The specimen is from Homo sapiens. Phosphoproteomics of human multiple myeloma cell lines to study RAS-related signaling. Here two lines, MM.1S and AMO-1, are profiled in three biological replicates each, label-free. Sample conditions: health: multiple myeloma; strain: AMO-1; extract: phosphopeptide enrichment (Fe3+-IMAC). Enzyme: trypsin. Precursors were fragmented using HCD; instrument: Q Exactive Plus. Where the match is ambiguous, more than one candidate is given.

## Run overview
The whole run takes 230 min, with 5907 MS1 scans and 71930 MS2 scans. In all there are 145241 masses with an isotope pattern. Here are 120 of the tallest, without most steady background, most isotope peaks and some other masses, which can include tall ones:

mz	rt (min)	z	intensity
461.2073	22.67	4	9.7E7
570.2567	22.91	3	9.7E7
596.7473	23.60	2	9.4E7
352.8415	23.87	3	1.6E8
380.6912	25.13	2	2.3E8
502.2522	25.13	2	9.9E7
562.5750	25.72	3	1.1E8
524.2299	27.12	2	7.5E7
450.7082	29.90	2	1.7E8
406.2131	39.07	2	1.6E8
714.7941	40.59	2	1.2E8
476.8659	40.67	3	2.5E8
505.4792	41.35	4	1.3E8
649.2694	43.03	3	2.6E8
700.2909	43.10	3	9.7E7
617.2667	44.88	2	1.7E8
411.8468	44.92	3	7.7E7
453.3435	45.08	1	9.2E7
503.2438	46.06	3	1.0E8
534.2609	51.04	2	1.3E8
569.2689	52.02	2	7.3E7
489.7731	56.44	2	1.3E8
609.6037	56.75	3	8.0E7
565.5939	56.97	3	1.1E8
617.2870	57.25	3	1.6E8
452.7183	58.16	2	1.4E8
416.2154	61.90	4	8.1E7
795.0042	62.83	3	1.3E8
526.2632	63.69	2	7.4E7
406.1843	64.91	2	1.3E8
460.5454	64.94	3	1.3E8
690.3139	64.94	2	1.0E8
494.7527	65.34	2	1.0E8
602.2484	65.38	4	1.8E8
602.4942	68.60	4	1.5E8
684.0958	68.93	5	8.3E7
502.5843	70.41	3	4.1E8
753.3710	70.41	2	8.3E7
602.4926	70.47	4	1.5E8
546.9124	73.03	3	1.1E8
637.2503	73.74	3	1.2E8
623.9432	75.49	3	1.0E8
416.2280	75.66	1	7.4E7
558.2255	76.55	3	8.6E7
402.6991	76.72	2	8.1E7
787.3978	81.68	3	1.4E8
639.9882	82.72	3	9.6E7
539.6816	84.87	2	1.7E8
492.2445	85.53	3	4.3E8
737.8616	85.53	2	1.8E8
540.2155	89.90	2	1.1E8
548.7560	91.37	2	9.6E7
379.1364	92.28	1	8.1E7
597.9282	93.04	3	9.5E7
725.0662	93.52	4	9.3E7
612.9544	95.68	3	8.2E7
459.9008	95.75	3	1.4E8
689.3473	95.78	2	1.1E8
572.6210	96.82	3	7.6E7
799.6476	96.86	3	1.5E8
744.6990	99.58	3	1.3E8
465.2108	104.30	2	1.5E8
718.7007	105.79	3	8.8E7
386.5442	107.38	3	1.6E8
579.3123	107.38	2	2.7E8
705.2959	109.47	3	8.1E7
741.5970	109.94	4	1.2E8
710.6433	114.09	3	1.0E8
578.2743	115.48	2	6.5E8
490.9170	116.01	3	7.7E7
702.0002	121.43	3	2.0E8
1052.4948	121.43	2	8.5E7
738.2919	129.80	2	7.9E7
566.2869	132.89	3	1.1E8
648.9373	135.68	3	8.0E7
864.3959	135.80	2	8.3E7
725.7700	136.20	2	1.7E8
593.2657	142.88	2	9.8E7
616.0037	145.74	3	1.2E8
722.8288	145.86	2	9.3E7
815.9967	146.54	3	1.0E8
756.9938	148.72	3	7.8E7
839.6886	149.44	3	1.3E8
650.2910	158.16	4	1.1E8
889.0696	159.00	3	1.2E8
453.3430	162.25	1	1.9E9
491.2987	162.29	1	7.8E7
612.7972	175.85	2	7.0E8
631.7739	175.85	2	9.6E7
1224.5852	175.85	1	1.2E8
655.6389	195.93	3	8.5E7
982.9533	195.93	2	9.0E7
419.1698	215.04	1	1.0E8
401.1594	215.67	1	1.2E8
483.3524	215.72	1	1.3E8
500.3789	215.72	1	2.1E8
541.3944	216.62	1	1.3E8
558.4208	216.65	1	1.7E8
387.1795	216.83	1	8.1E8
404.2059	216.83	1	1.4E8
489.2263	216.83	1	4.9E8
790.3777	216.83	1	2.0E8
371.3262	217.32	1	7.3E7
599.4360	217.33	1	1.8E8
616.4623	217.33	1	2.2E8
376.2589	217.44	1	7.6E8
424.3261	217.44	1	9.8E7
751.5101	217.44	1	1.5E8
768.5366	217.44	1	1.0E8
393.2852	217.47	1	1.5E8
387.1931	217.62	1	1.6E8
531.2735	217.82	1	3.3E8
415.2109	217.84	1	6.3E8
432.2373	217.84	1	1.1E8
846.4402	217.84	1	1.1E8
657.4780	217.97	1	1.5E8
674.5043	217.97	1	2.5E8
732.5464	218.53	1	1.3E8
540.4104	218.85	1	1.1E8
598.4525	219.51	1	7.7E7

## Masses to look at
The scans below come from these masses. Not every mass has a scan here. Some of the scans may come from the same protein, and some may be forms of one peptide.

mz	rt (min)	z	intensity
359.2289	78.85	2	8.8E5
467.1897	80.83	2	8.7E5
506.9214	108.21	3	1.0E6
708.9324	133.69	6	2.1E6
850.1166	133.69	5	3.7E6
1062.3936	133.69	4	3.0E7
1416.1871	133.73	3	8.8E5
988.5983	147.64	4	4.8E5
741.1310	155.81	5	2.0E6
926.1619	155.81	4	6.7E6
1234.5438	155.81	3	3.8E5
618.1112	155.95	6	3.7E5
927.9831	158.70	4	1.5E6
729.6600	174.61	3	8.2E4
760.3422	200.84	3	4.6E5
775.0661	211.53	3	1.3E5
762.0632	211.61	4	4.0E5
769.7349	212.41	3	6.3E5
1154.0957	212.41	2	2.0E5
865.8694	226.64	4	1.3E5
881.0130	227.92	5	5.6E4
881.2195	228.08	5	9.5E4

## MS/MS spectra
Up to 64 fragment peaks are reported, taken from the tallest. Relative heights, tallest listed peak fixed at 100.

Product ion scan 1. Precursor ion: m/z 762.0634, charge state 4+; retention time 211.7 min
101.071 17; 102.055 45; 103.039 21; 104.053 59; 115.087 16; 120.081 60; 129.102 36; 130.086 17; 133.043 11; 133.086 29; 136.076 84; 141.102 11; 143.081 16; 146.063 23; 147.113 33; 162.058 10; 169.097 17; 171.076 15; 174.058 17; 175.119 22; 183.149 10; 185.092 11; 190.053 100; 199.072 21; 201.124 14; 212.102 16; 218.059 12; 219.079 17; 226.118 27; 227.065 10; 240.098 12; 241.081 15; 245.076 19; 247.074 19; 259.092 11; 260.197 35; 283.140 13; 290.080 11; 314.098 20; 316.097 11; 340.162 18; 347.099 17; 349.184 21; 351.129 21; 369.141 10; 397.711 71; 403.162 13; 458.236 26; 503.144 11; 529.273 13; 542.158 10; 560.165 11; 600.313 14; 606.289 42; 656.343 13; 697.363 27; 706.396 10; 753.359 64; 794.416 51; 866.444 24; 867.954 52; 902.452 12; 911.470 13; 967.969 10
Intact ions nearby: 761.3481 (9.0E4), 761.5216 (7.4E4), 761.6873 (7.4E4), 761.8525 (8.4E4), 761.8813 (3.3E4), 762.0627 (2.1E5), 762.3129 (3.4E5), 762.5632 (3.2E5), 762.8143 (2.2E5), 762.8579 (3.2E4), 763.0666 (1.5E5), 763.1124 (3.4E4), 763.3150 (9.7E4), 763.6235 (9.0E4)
Leading candidate: (ac)-M(ox)EDS(ph)MDMDMSPLRPQNYLFGC(cam)ELK
P(correct): 50%
Lower-ranked matches: (ac)-M(ox)EDSMDMDMS(ph)PLRPQNYLFGC(cam)ELK 20%; (ac)-MEDS(ph)M(ox)DMDMSPLRPQNYLFGC(cam)ELK 5%; (ac)-MEDS(ph)MDMDM(ox)SPLRPQNYLFGC(cam)ELK 5%
These differ only in where the modification sits.
Fragment matches, assuming the first: y1 at 147.11; y2 at 260.20; y5 at 606.29; y6 at 753.36; y7 at 866.44; y14^2+ at 867.95; y15^2+ at 911.47; b1 at 190.05; y1-18 at 129.10; y1-17 at 130.09; b4-98 at 503.14; a1 at 162.06; internal-SP at 185.09; internal-GC(cam) at 218.06; internal-MS at 219.08; internal-PQ at 226.12; internal-ED-18 at 227.07; internal-ED at 245.08; internal-MD at 247.07; internal-C(cam)E at 290.08; internal-PQN at 340.16; internal-GC(cam)E at 347.10; internal-C(cam)EL at 403.16; internal-PLRPQN at 706.40; immonium Q at 101.07; immonium E at 102.06; immonium M at 104.05; immonium F at 120.08; immonium C(cam) at 133.04; immonium Y at 136.08

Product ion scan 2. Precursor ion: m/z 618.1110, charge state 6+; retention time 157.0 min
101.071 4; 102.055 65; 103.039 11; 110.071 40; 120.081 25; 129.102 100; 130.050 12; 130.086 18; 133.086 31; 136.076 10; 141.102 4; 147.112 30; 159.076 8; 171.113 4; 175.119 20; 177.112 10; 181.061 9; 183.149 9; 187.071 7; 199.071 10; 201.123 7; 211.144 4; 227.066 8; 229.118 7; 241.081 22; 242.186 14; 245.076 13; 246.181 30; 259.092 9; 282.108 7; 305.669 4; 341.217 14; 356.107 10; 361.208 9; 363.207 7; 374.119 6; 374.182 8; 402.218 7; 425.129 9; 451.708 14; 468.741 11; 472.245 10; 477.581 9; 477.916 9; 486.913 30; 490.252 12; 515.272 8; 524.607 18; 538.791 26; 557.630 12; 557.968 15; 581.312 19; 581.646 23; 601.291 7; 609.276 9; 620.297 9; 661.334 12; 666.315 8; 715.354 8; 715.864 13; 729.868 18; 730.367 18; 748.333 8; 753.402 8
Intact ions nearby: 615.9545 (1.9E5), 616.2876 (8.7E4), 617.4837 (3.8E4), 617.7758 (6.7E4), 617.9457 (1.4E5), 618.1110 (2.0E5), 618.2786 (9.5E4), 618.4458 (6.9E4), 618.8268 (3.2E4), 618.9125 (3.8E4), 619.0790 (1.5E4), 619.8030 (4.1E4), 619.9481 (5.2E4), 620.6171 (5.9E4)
Leading candidate: LKC(cam)GSGPVHISGQHLVAVEEDAES(ph)EDEEEEDVK isolated at M+2
P(correct): 85%
Lower-ranked matches: none close
Fragment matches: y1 at 147.11; y2 at 246.18; y3 at 361.21; y4 at 490.25; y6 at 748.33; b2 at 242.19; b3 at 402.22; b9^2+ at 468.74; b13^2+ at 661.33; b14^2+ at 729.87; b14^3+ at 486.91; b15^3+ at 524.61; b16^3+ at 557.63; b17^3+ at 581.31; y1-18 at 129.10; y1-17 at 130.09; y4-18 at 472.25; internal-EED-18 at 356.11; internal-EED at 374.12; immonium Q at 101.07; immonium E at 102.06; immonium H at 110.07; b16^3+ isotope at 557.97; b17^3+ isotope at 581.65; b14^2+ isotope at 730.37

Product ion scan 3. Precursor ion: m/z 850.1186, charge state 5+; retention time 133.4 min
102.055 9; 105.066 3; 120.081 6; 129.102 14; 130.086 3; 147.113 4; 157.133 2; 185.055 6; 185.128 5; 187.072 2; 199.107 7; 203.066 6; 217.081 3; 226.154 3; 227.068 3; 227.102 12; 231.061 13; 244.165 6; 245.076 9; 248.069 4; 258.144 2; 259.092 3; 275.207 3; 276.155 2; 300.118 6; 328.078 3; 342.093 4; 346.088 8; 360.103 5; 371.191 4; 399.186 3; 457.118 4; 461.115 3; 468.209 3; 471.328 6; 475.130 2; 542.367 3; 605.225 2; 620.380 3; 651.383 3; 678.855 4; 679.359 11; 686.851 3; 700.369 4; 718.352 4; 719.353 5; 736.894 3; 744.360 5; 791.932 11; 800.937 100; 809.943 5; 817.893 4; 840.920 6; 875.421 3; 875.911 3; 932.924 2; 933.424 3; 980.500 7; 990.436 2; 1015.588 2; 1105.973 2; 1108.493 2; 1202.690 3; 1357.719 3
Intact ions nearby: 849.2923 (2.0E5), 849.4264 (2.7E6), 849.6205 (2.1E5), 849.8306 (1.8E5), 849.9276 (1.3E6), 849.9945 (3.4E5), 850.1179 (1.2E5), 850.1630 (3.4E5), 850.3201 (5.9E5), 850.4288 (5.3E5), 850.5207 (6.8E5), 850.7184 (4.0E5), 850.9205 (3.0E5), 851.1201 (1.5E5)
Leading candidate: LAADEDDDDDDEEDDDEDDDDDDFDDEEAEEKAPVKK
P(correct): 90%
Lower-ranked matches: none close
Fragment matches: y1 at 147.11; y2 at 275.21; y4 at 471.33; y5 at 542.37; y12^2+ at 686.85; y13^2+ at 744.36; y14^2+ at 817.89; y16^2+ at 932.92; y17^2+ at 990.44; b2 at 185.13; b4 at 371.19; y1-18 at 129.10; y1-17 at 130.09; a2 at 157.13; immonium E at 102.06; immonium F at 120.08; y16^2+ isotope at 933.42

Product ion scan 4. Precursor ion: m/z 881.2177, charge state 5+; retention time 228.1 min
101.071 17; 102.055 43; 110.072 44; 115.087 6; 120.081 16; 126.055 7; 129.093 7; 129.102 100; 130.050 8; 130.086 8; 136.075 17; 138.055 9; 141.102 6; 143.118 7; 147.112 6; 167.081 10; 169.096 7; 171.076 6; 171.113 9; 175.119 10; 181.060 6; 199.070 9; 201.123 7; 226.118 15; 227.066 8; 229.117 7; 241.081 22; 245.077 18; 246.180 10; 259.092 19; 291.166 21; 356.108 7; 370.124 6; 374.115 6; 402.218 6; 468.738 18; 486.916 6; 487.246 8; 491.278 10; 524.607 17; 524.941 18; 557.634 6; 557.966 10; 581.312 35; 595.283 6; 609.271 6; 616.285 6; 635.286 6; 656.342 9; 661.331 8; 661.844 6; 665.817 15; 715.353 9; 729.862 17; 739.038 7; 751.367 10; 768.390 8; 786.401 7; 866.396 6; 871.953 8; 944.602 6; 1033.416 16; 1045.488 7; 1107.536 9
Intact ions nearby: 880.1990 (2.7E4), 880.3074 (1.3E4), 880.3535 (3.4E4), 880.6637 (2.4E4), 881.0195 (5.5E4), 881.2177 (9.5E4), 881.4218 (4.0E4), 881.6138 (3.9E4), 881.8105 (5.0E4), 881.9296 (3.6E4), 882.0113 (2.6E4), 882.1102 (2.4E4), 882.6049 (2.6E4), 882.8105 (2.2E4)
Leading candidate: LKC(cam)GSGPVHISGQHLVAVEEDAES(ph)EDEEEEDVKLLSISGK isolated at M+2
P(correct): 80%
Lower-ranked matches: LKC(cam)GSGPVHISGQHLVAVEEDAESEDEEEEDVKLLS(ph)ISGK isolated at M+2 5%
These differ only in where the modification sits.
Fragment matches, assuming the first: y1 at 147.11; y3 at 291.17; y5 at 491.28; y9 at 944.60; b3 at 402.22; b9^2+ at 468.74; b13^2+ at 661.33; b14^2+ at 729.86; b14^3+ at 486.92; b15^2+ at 786.40; b15^3+ at 524.61; b16^3+ at 557.63; b17^3+ at 581.31; b21^2+ at 1107.54; y1-18 at 129.10; y1-17 at 130.09; internal-EED-18 at 356.11; internal-EED at 374.12; immonium Q at 101.07; immonium E at 102.06; immonium H at 110.07; b14^3+ isotope at 487.25; b15^3+ isotope at 524.94; b16^3+ isotope at 557.97

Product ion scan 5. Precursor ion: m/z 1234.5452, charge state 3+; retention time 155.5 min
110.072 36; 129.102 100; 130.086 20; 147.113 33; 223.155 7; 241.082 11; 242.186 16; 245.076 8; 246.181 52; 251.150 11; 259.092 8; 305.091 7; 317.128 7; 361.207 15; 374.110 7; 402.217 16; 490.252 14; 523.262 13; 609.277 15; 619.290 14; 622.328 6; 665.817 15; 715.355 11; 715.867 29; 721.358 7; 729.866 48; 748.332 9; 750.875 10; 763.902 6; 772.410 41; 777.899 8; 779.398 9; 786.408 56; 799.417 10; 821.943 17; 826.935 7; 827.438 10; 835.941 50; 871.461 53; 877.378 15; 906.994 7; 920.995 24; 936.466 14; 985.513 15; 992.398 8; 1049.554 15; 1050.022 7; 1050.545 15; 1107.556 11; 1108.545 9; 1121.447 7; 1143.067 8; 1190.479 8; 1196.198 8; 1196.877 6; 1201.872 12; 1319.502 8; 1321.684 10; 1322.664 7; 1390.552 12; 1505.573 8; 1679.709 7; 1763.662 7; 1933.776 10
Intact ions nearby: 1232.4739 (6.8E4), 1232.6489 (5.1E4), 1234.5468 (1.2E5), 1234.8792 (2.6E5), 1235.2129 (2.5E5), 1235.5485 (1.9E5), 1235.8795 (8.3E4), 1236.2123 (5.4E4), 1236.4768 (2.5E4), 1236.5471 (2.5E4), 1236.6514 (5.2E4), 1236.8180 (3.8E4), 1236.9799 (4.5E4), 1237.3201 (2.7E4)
Leading candidate: LKC(cam)GSGPVHISGQHLVAVEEDAES(ph)EDEEEEDVK
P(correct): 99%
Lower-ranked matches: none close
Fragment matches: y1 at 147.11; y2 at 246.18; y3 at 361.21; y4 at 490.25; y5 at 619.29; y6 at 748.33; y7 at 877.38; y8 at 992.40; y9 at 1121.45; b2 at 242.19; b3 at 402.22; b8 at 799.42; b9 at 936.47; b10 at 1049.55; b14^2+ at 729.87; b15^2+ at 786.41; b16^2+ at 835.94; b17^2+ at 871.46; b18^2+ at 921.00; b19^2+ at 985.51; b21^2+ at 1107.56; b22^2+ at 1143.07; y1-18 at 129.10; y1-17 at 130.09; y10-98 at 1190.48; y11-98 at 1319.50; y12-98 at 1390.55; y13-98 at 1505.57; y15-98 at 1763.66; y17-98 at 1933.78; b14-17^2+ at 721.36; b15-17^2+ at 777.90; b16-18^2+ at 826.94; parent-98^3+ at 1201.87; internal-HI-28 at 223.16; internal-EE-18 at 241.08; internal-ED at 245.08; internal-HI at 251.15; internal-EE at 259.09; internal-C(cam)GS at 305.09; immonium H at 110.07; b16-18^2+ isotope at 827.44

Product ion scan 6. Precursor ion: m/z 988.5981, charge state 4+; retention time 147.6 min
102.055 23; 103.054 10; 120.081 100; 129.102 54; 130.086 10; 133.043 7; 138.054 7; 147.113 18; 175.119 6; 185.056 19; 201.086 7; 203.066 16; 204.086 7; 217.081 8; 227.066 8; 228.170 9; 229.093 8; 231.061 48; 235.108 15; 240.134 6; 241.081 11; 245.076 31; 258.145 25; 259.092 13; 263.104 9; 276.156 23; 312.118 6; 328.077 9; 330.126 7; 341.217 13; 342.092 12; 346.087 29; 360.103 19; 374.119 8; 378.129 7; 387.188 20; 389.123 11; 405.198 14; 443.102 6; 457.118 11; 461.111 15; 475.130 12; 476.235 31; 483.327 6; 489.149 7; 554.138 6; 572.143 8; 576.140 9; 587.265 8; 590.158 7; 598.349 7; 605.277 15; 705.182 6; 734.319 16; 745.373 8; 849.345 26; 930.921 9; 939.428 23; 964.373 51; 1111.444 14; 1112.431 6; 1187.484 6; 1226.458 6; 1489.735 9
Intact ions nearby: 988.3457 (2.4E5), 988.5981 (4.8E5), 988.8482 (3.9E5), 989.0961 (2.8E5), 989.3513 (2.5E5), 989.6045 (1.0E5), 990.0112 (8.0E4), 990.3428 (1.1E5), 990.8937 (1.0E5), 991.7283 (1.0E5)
Leading candidate: VKLAADEDDDDDDEEDDDEDDDDDDFDDEEAEEK isolated at M+1
P(correct): 90%
Lower-ranked matches: none close
Fragment matches: y1 at 147.11; y2 at 276.16; y3 at 405.20; y4 at 476.24; y5 at 605.28; y6 at 734.32; y7 at 849.35; y8 at 964.37; y9 at 1111.44; y10 at 1226.46; b2 at 228.17; b5 at 483.33; y1-18 at 129.10; y1-17 at 130.09; y2-18 at 258.15; y3-18 at 387.19; y5-18 at 587.27; internal-EA at 201.09; internal-DD-28 at 203.07; internal-DE-28 at 217.08; internal-DE-18 at 227.07; internal-DD at 231.06; internal-DF-28 at 235.11; internal-EE-18 at 241.08; internal-DE at 245.08; internal-EE at 259.09; internal-DF at 263.10; internal-EEA-18 at 312.12; internal-EEA at 330.13; internal-DED-18 at 342.09; internal-DDD at 346.09; internal-DED at 360.10; internal-DEE at 374.12; internal-DDF at 378.13; internal-DDDD at 461.11; internal-DEDD at 475.13; internal-DDEE at 489.15; immonium E at 102.06; immonium F at 120.08

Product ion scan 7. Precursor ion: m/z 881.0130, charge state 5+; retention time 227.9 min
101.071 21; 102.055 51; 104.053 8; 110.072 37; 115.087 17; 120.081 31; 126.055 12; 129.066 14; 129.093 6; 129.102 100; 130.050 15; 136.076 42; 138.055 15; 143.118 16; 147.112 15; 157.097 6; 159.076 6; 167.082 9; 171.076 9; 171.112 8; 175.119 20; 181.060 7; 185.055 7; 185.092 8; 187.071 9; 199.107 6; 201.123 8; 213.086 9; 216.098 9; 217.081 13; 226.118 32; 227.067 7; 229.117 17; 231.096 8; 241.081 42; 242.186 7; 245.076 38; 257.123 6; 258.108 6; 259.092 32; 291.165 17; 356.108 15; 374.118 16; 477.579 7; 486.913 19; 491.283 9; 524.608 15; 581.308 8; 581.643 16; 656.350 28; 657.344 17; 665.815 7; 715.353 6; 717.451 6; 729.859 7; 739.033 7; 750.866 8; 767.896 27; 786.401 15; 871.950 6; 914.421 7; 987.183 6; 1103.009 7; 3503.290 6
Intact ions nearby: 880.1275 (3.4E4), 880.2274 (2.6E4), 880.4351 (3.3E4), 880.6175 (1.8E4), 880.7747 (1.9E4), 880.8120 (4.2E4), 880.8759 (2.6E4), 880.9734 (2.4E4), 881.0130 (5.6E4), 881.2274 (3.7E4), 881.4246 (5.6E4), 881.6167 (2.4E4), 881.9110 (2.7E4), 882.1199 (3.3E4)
Leading candidate: LKC(cam)GSGPVHISGQHLVAVEEDAES(ph)EDEEEEDVKLLSISGK isolated at M+1
P(correct): 45%
Lower-ranked matches: LKC(cam)GSGPVHISGQ(deam)HLVAVEEDAES(ph)EDEEEEDVKLLSISGK 5%; LKC(cam)GS(ph)GPVHISGQHLVAVEEDAESEDEEEEDVKLLSISGK isolated at M+1 5%
Fragment matches, assuming the first: y1 at 147.11; y3 at 291.17; y5 at 491.28; y7 at 717.45; b2 at 242.19; b14^2+ at 729.86; b14^3+ at 486.91; b15^2+ at 786.40; b15^3+ at 524.61; b17^3+ at 581.31; b19^3+ at 657.34; y1-18 at 129.10; immonium Q at 101.07; immonium E at 102.06; immonium H at 110.07; b17^3+ isotope at 581.64

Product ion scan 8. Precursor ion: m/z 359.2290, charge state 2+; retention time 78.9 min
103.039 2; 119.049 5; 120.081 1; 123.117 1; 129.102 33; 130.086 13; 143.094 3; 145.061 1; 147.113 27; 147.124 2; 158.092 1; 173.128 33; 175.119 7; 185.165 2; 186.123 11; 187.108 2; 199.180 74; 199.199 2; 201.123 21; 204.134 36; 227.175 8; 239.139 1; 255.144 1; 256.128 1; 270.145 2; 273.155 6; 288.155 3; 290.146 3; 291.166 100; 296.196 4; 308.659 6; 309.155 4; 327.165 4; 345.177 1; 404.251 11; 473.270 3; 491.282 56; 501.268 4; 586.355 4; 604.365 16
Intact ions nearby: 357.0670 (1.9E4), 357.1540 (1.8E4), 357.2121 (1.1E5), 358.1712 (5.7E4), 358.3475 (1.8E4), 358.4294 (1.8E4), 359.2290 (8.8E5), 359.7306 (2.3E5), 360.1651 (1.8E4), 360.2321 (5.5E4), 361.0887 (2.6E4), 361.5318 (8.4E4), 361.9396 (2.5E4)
Leading candidate: LLSISGK
P(correct): 80%
Lower-ranked matches: LLSLSGK 15%
Mass alone cannot separate the I and L versions.
Fragment matches, assuming the first: y1 at 147.11; y2 at 204.13; y3 at 291.17; y4 at 404.25; y5 at 491.28; y6 at 604.37; b2 at 227.18; y1-18 at 129.10; y1-17 at 130.09; y2-18 at 186.12; y2-17 at 187.11; y3-18 at 273.16; y5-18 at 473.27; y6-18 at 586.36; b3-18 at 296.20; a2 at 199.18; internal-SG at 145.06; internal-LS-28 at 173.13; internal-LS at 201.12; internal-SIS-18 at 270.15; internal-SIS at 288.16; internal-SISG at 345.18

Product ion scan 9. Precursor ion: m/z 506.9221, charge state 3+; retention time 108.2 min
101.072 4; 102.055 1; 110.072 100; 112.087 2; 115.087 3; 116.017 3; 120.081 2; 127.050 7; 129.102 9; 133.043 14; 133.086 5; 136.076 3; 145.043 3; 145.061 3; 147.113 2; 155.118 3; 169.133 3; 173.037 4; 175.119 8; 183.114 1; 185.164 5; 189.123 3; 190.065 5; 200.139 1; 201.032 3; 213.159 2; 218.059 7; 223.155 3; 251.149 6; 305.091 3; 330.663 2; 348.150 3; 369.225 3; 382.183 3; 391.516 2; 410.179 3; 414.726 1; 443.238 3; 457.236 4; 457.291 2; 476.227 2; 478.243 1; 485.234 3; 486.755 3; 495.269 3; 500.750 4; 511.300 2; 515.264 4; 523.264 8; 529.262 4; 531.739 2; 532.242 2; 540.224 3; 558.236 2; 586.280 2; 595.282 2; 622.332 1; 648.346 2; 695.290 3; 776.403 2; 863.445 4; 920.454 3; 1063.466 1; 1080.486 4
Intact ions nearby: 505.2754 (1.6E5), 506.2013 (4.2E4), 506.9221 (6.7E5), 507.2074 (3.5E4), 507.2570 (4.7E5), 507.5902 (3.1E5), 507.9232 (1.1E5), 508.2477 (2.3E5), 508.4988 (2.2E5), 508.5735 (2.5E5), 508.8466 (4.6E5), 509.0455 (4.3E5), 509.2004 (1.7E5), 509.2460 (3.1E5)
Leading candidate: C(cam)GSGPVHISGQHLVA
P(correct): 50%
Lower-ranked matches: none close
Fragment matches: y2 at 189.12; b2 at 218.06; b3 at 305.09; b6 at 558.24; b7 at 695.29; b7^2+ at 348.15; b11 at 1080.49; b6-18 at 540.22; b11-17 at 1063.47; b11-18^2+ at 531.74; a1 at 133.04; a2 at 190.07; internal-GS-18 at 127.05; internal-GS at 145.06; internal-LV-28 at 185.16; internal-LV at 213.16; internal-HI-28 at 223.16; internal-HI at 251.15; internal-SGQH at 410.18; immonium Q at 101.07; immonium H at 110.07; b11-18^2+ isotope at 532.24

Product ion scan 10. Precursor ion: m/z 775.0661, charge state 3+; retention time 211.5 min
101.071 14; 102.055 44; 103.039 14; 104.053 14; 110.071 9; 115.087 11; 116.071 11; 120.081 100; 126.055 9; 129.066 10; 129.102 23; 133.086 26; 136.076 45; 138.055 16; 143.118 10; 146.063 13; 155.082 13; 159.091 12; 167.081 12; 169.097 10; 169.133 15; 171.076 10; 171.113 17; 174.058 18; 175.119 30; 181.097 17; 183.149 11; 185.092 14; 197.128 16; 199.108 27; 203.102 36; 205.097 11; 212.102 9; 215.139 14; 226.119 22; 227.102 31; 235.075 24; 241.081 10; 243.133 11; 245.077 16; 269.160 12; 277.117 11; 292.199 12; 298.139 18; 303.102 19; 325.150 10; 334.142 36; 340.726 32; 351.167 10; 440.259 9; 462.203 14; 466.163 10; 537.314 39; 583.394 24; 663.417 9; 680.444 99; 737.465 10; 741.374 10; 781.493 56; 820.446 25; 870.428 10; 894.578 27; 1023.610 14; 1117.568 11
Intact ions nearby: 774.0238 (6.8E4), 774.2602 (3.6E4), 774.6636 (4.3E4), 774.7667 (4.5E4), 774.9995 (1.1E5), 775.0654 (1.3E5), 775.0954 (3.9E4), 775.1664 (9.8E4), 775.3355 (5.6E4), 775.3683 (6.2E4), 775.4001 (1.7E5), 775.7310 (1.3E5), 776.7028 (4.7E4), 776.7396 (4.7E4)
Leading candidate: M(ox)SVQPTVS(ph)LGGFEITPPVVLR
P(correct): 70%
Lower-ranked matches: M(ox)SVQPT(ph)VSLGGFEITPPVVLR 20%
These differ only in where the modification sits.
Fragment matches, assuming the first: y1 at 175.12; y5 at 583.39; y5^2+ at 292.20; y6 at 680.44; y6^2+ at 340.73; y7 at 781.49; y8 at 894.58; y9 at 1023.61; b2 at 235.08; b3 at 334.14; b4 at 462.20; y6-17 at 663.42; b2-64 at 171.08; immonium Q at 101.07; immonium E at 102.06; immonium M at 104.05; immonium F at 120.08

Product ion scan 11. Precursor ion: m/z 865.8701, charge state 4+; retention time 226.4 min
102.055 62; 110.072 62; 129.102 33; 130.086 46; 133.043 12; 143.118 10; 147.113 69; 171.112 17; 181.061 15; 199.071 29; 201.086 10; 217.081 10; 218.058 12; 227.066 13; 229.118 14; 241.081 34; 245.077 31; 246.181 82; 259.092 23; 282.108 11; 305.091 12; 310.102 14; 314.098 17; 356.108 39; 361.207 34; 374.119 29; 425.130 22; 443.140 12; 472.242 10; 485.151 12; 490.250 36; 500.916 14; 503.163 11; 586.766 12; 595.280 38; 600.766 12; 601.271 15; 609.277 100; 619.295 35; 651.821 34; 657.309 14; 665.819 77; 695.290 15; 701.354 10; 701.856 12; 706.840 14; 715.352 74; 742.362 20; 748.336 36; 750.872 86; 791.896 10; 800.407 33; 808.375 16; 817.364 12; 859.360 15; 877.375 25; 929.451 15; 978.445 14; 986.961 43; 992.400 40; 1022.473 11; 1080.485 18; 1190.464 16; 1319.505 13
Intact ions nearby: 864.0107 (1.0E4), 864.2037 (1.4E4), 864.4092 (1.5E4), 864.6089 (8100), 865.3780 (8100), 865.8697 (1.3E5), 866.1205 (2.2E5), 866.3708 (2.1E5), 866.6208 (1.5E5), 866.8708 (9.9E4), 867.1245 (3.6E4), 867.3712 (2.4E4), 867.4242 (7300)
Relative to scan 5, the neutral mass is about 241.16 Da lighter. Shared peaks include scan 5's y1, y2, y3, y4, y5, y6, y7 and y8. Shifted by that mass, divided by the ion's charge: scan 5's b9 to 695.29 (b7 here), b10 to 808.38 (b8 here), b14^2+ to 609.28 (b12^2+ here), b15^2+ to 665.82 (b13^2+ here), b16^2+ to 715.35 (b14^2+ here).
Leading candidate: C(cam)GSGPVHISGQHLVAVEEDAES(ph)EDEEEEDVK
P(correct): 99%
Lower-ranked matches: none close
Fragment matches: y1 at 147.11; y2 at 246.18; y3 at 361.21; y4 at 490.25; y5 at 619.30; y6 at 748.34; y7 at 877.38; y8 at 992.40; b2 at 218.06; b3 at 305.09; b7 at 695.29; b8 at 808.38; b11 at 1080.49; b12^2+ at 609.28; b13^2+ at 665.82; b14^2+ at 715.35; b15^2+ at 750.87; b15^3+ at 500.92; b16^2+ at 800.41; b18^2+ at 929.45; b19^2+ at 986.96; b20^2+ at 1022.47; y1-18 at 129.10; y1-17 at 130.09; y4-18 at 472.24; y7-18 at 859.36; y10-98 at 1190.46; y11-98 at 1319.51; b12-17^2+ at 600.77; b13-17^2+ at 657.31; b14-17^2+ at 706.84; b15-17^2+ at 742.36; b16-17^2+ at 791.90; b19-17^2+ at 978.45; a1 at 133.04; internal-VA-28 at 143.12; internal-VA at 171.11; internal-AE at 201.09; internal-ED-28 at 217.08; internal-ED-18 at 227.07; internal-VE at 229.12; internal-EE-18 at 241.08; internal-ED at 245.08; internal-EE at 259.09; internal-EED-18 at 356.11; internal-EED at 374.12; internal-EDEE at 503.16; immonium E at 102.06; immonium H at 110.07; b12-17^2+ isotope at 601.27

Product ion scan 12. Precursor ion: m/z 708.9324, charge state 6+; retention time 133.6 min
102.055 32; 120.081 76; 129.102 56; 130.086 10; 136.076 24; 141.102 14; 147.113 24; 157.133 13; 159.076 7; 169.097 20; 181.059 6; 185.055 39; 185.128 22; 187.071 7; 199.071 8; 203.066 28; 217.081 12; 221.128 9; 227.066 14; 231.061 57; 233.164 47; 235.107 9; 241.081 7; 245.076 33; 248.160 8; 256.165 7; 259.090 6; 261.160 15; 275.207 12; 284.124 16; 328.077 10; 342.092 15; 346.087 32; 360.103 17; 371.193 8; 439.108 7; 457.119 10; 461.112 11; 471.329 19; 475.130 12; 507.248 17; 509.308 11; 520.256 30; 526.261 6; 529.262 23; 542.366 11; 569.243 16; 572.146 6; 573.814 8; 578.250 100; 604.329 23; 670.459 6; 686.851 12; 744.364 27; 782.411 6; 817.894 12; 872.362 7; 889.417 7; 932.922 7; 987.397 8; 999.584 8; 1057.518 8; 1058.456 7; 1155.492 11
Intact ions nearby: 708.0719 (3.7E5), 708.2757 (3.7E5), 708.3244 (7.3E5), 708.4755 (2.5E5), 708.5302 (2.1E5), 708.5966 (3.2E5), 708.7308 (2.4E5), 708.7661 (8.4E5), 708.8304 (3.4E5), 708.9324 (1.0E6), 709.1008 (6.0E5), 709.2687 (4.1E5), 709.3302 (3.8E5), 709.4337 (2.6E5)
Leading candidate: LAADEDDDDDDEEDDDEDDDDDDFDDEEAEEKAPVKK isolated at M+2
P(correct): 90%
Lower-ranked matches: none close
Fragment matches: y1 at 147.11; y2 at 275.21; y4 at 471.33; y5 at 542.37; y6 at 670.46; y9 at 999.58; y12^2+ at 686.85; y13^2+ at 744.36; y14^2+ at 817.89; y16^2+ at 932.92; b2 at 185.13; b3 at 256.17; b4 at 371.19; y1-18 at 129.10; y1-17 at 130.09; a2 at 157.13; internal-DED-18 at 342.09; internal-DDD at 346.09; internal-DED at 360.10; internal-DDDD at 461.11; internal-DEDD at 475.13; immonium E at 102.06; immonium F at 120.08

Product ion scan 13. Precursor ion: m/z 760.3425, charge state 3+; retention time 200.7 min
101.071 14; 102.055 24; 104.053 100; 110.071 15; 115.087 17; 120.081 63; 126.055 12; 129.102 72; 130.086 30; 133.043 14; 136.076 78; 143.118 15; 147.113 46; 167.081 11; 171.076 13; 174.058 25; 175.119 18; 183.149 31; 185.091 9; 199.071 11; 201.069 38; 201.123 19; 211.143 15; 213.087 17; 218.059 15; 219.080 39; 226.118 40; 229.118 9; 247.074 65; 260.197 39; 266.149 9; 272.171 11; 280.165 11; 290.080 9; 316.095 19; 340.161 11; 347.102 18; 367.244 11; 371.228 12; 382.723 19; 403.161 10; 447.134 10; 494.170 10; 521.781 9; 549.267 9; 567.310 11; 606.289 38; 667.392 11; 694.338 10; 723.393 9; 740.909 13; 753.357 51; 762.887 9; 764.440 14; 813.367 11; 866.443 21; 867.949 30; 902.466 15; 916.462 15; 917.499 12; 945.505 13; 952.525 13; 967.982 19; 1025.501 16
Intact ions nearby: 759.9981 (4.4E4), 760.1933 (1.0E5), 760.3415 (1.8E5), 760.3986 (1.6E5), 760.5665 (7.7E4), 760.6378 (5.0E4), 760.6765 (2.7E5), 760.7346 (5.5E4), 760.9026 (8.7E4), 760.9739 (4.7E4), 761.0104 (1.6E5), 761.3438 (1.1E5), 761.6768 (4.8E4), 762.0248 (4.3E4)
Leading candidate: MDMS(ph)PLRPQNYLFGC(cam)ELK
P(correct): 99%
Lower-ranked matches: none close
Fragment matches: y1 at 147.11; y2 at 260.20; y4 at 549.27; y5 at 606.29; y6 at 753.36; y7 at 866.44; y12^2+ at 762.89; y14^2+ at 867.95; b2 at 247.07; y1-18 at 129.10; y1-17 at 130.09; y3-18 at 371.23; y15-98^2+ at 902.47; y16-98^2+ at 967.98; y17-98^2+ at 1025.50; b4-98 at 447.13; b7-98 at 813.37; a2 at 219.08; internal-PL-28 at 183.15; internal-PL at 211.14; internal-GC(cam) at 218.06; internal-PQ at 226.12; internal-C(cam)E at 290.08; internal-PQN at 340.16; internal-GC(cam)E at 347.10; internal-PLR at 367.24; internal-C(cam)EL at 403.16; internal-FGC(cam)E at 494.17; immonium Q at 101.07; immonium E at 102.06; immonium M at 104.05; immonium F at 120.08; immonium C(cam) at 133.04; immonium Y at 136.08

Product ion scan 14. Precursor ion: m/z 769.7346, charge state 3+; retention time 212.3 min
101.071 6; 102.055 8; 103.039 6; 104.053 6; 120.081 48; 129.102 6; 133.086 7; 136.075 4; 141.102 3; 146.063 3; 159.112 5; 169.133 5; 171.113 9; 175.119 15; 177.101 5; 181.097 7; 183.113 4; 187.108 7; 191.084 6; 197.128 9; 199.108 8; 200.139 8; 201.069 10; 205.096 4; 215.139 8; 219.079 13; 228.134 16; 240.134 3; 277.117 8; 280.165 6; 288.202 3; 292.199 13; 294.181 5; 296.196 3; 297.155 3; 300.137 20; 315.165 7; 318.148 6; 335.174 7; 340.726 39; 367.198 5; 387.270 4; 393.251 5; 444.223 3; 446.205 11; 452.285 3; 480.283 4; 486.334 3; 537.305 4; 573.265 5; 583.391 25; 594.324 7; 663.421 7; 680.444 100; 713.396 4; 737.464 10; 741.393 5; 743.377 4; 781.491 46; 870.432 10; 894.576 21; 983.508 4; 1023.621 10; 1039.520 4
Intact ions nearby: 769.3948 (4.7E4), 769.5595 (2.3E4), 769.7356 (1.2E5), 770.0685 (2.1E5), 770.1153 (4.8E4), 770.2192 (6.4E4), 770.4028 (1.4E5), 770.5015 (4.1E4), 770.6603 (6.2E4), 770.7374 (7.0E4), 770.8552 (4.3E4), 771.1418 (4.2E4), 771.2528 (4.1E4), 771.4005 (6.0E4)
Leading candidate: MSVQPTVS(ph)LGGFEITPPVVLR
P(correct): 95%
Lower-ranked matches: none close
Fragment matches: y1 at 175.12; y2 at 288.20; y3 at 387.27; y4 at 486.33; y5 at 583.39; y5^2+ at 292.20; y6 at 680.44; y6^2+ at 340.73; y7 at 781.49; y8 at 894.58; y9 at 1023.62; b2 at 219.08; b3 at 318.15; b4 at 446.21; b7 at 743.38; y6-17 at 663.42; b2-18 at 201.07; b3-18 at 300.14; b11-98 at 1039.52; a2 at 191.08; internal-SV-28 at 159.11; internal-PV-28 at 169.13; internal-LG at 171.11; internal-GF-28 at 177.10; internal-PT-18 at 181.10; internal-SV at 187.11; internal-PV at 197.13; internal-PT at 199.11; internal-VQ-28 at 200.14; internal-GF at 205.10; internal-IT at 215.14; internal-VQ at 228.13; internal-FE at 277.12; internal-PPV at 294.18; internal-PVV at 296.20; internal-SVQ-18 at 297.16; internal-SVQ at 315.17; internal-PPVV at 393.25; immonium Q at 101.07; immonium E at 102.06; immonium M at 104.05; immonium F at 120.08

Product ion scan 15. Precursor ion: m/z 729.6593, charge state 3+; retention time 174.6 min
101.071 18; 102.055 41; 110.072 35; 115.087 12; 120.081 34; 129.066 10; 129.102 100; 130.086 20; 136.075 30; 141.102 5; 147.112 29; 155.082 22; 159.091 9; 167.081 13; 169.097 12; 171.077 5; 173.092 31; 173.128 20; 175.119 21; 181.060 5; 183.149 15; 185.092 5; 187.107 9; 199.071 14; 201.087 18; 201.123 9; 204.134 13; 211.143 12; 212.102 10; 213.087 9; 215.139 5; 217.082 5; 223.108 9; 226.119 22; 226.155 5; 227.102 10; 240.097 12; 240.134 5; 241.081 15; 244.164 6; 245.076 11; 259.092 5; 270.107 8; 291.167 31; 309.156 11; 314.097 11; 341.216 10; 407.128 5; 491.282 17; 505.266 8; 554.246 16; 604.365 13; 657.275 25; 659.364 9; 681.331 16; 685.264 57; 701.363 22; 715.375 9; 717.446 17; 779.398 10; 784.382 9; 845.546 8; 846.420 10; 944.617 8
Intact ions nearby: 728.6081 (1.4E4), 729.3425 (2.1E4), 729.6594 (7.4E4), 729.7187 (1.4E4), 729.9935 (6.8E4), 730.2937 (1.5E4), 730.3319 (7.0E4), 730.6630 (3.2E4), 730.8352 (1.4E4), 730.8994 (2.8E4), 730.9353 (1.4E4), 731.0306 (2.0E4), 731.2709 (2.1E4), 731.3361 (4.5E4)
Leading candidate: AES(ph)EDEEEEDVKLLSISGK
P(correct): 99%
Lower-ranked matches: none close
Fragment matches: y1 at 147.11; y2 at 204.13; y3 at 291.17; y5 at 491.28; y6 at 604.37; y7 at 717.45; y8 at 845.55; y9 at 944.62; y12^2+ at 659.36; b2 at 201.09; y1-18 at 129.10; y1-17 at 130.09; y2-17 at 187.11; y13-17^2+ at 715.38; y14-18^2+ at 779.40; b3-98 at 270.11; a2 at 173.09; immonium E at 102.06

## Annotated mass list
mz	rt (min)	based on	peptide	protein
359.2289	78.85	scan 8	LLSISGK (I or L uncertain)	NPM1 (or a close relative)
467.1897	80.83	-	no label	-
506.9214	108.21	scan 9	C(cam)GSGPVHISGQHLVA (uncertain)	NPM1, if the peptide is right
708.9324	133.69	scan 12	LAADEDDDDDDEEDDDEDDDDDDFDDEEAEEKAPVKK isolated at M+2	NPM1
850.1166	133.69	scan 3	LAADEDDDDDDEEDDDEDDDDDDFDDEEAEEKAPVKK	NPM1
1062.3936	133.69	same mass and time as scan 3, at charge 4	LAADEDDDDDDEEDDDEDDDDDDFDDEEAEEKAPVKK	NPM1
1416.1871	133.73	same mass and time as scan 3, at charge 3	LAADEDDDDDDEEDDDEDDDDDDFDDEEAEEKAPVKK	NPM1
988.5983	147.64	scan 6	VKLAADEDDDDDDEEDDDEDDDDDDFDDEEAEEK isolated at M+1	NPM1
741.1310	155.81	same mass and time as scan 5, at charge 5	LKC(cam)GSGPVHISGQHLVAVEEDAES(ph)EDEEEEDVK	NPM1
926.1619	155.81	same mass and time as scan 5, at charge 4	LKC(cam)GSGPVHISGQHLVAVEEDAES(ph)EDEEEEDVK	NPM1
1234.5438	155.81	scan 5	LKC(cam)GSGPVHISGQHLVAVEEDAES(ph)EDEEEEDVK	NPM1
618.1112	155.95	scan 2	LKC(cam)GSGPVHISGQHLVAVEEDAES(ph)EDEEEEDVK isolated at M+2	NPM1
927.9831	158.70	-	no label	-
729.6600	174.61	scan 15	AES(ph)EDEEEEDVKLLSISGK	NPM1
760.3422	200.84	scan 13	MDMS(ph)PLRPQNYLFGC(cam)ELK	NPM1
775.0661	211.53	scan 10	M(ox)SVQPTVS(ph)LGGFEITPPVVLR (site uncertain)	NPM1
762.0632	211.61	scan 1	(ac)-M(ox)EDS(ph)MDMDMSPLRPQNYLFGC(cam)ELK (site uncertain)	NPM1
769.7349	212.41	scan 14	MSVQPTVS(ph)LGGFEITPPVVLR	NPM1
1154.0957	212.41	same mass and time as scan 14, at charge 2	MSVQPTVS(ph)LGGFEITPPVVLR	NPM1
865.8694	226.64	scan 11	C(cam)GSGPVHISGQHLVAVEEDAES(ph)EDEEEEDVK	NPM1
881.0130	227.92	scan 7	LKC(cam)GSGPVHISGQHLVAVEEDAES(ph)EDEEEEDVKLLSISGK isolated at M+1 (only a guess)	NPM1, if the peptide is right
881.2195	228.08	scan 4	LKC(cam)GSGPVHISGQHLVAVEEDAES(ph)EDEEEEDVKLLSISGK isolated at M+2 (site uncertain)	NPM1

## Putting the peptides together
- Scans 1, 2, 3, 4, 5, 6, 8, 10, 11, 12, 13, 14 and 15: 10 peptides of Nucleophosmin (NPM1, P06748). These scans cover residues 1-24, 81-141 and 156-194 of its 294 residues. 1 of the peptides could also come from a close relative. Scans 7 and 9 may belong here too.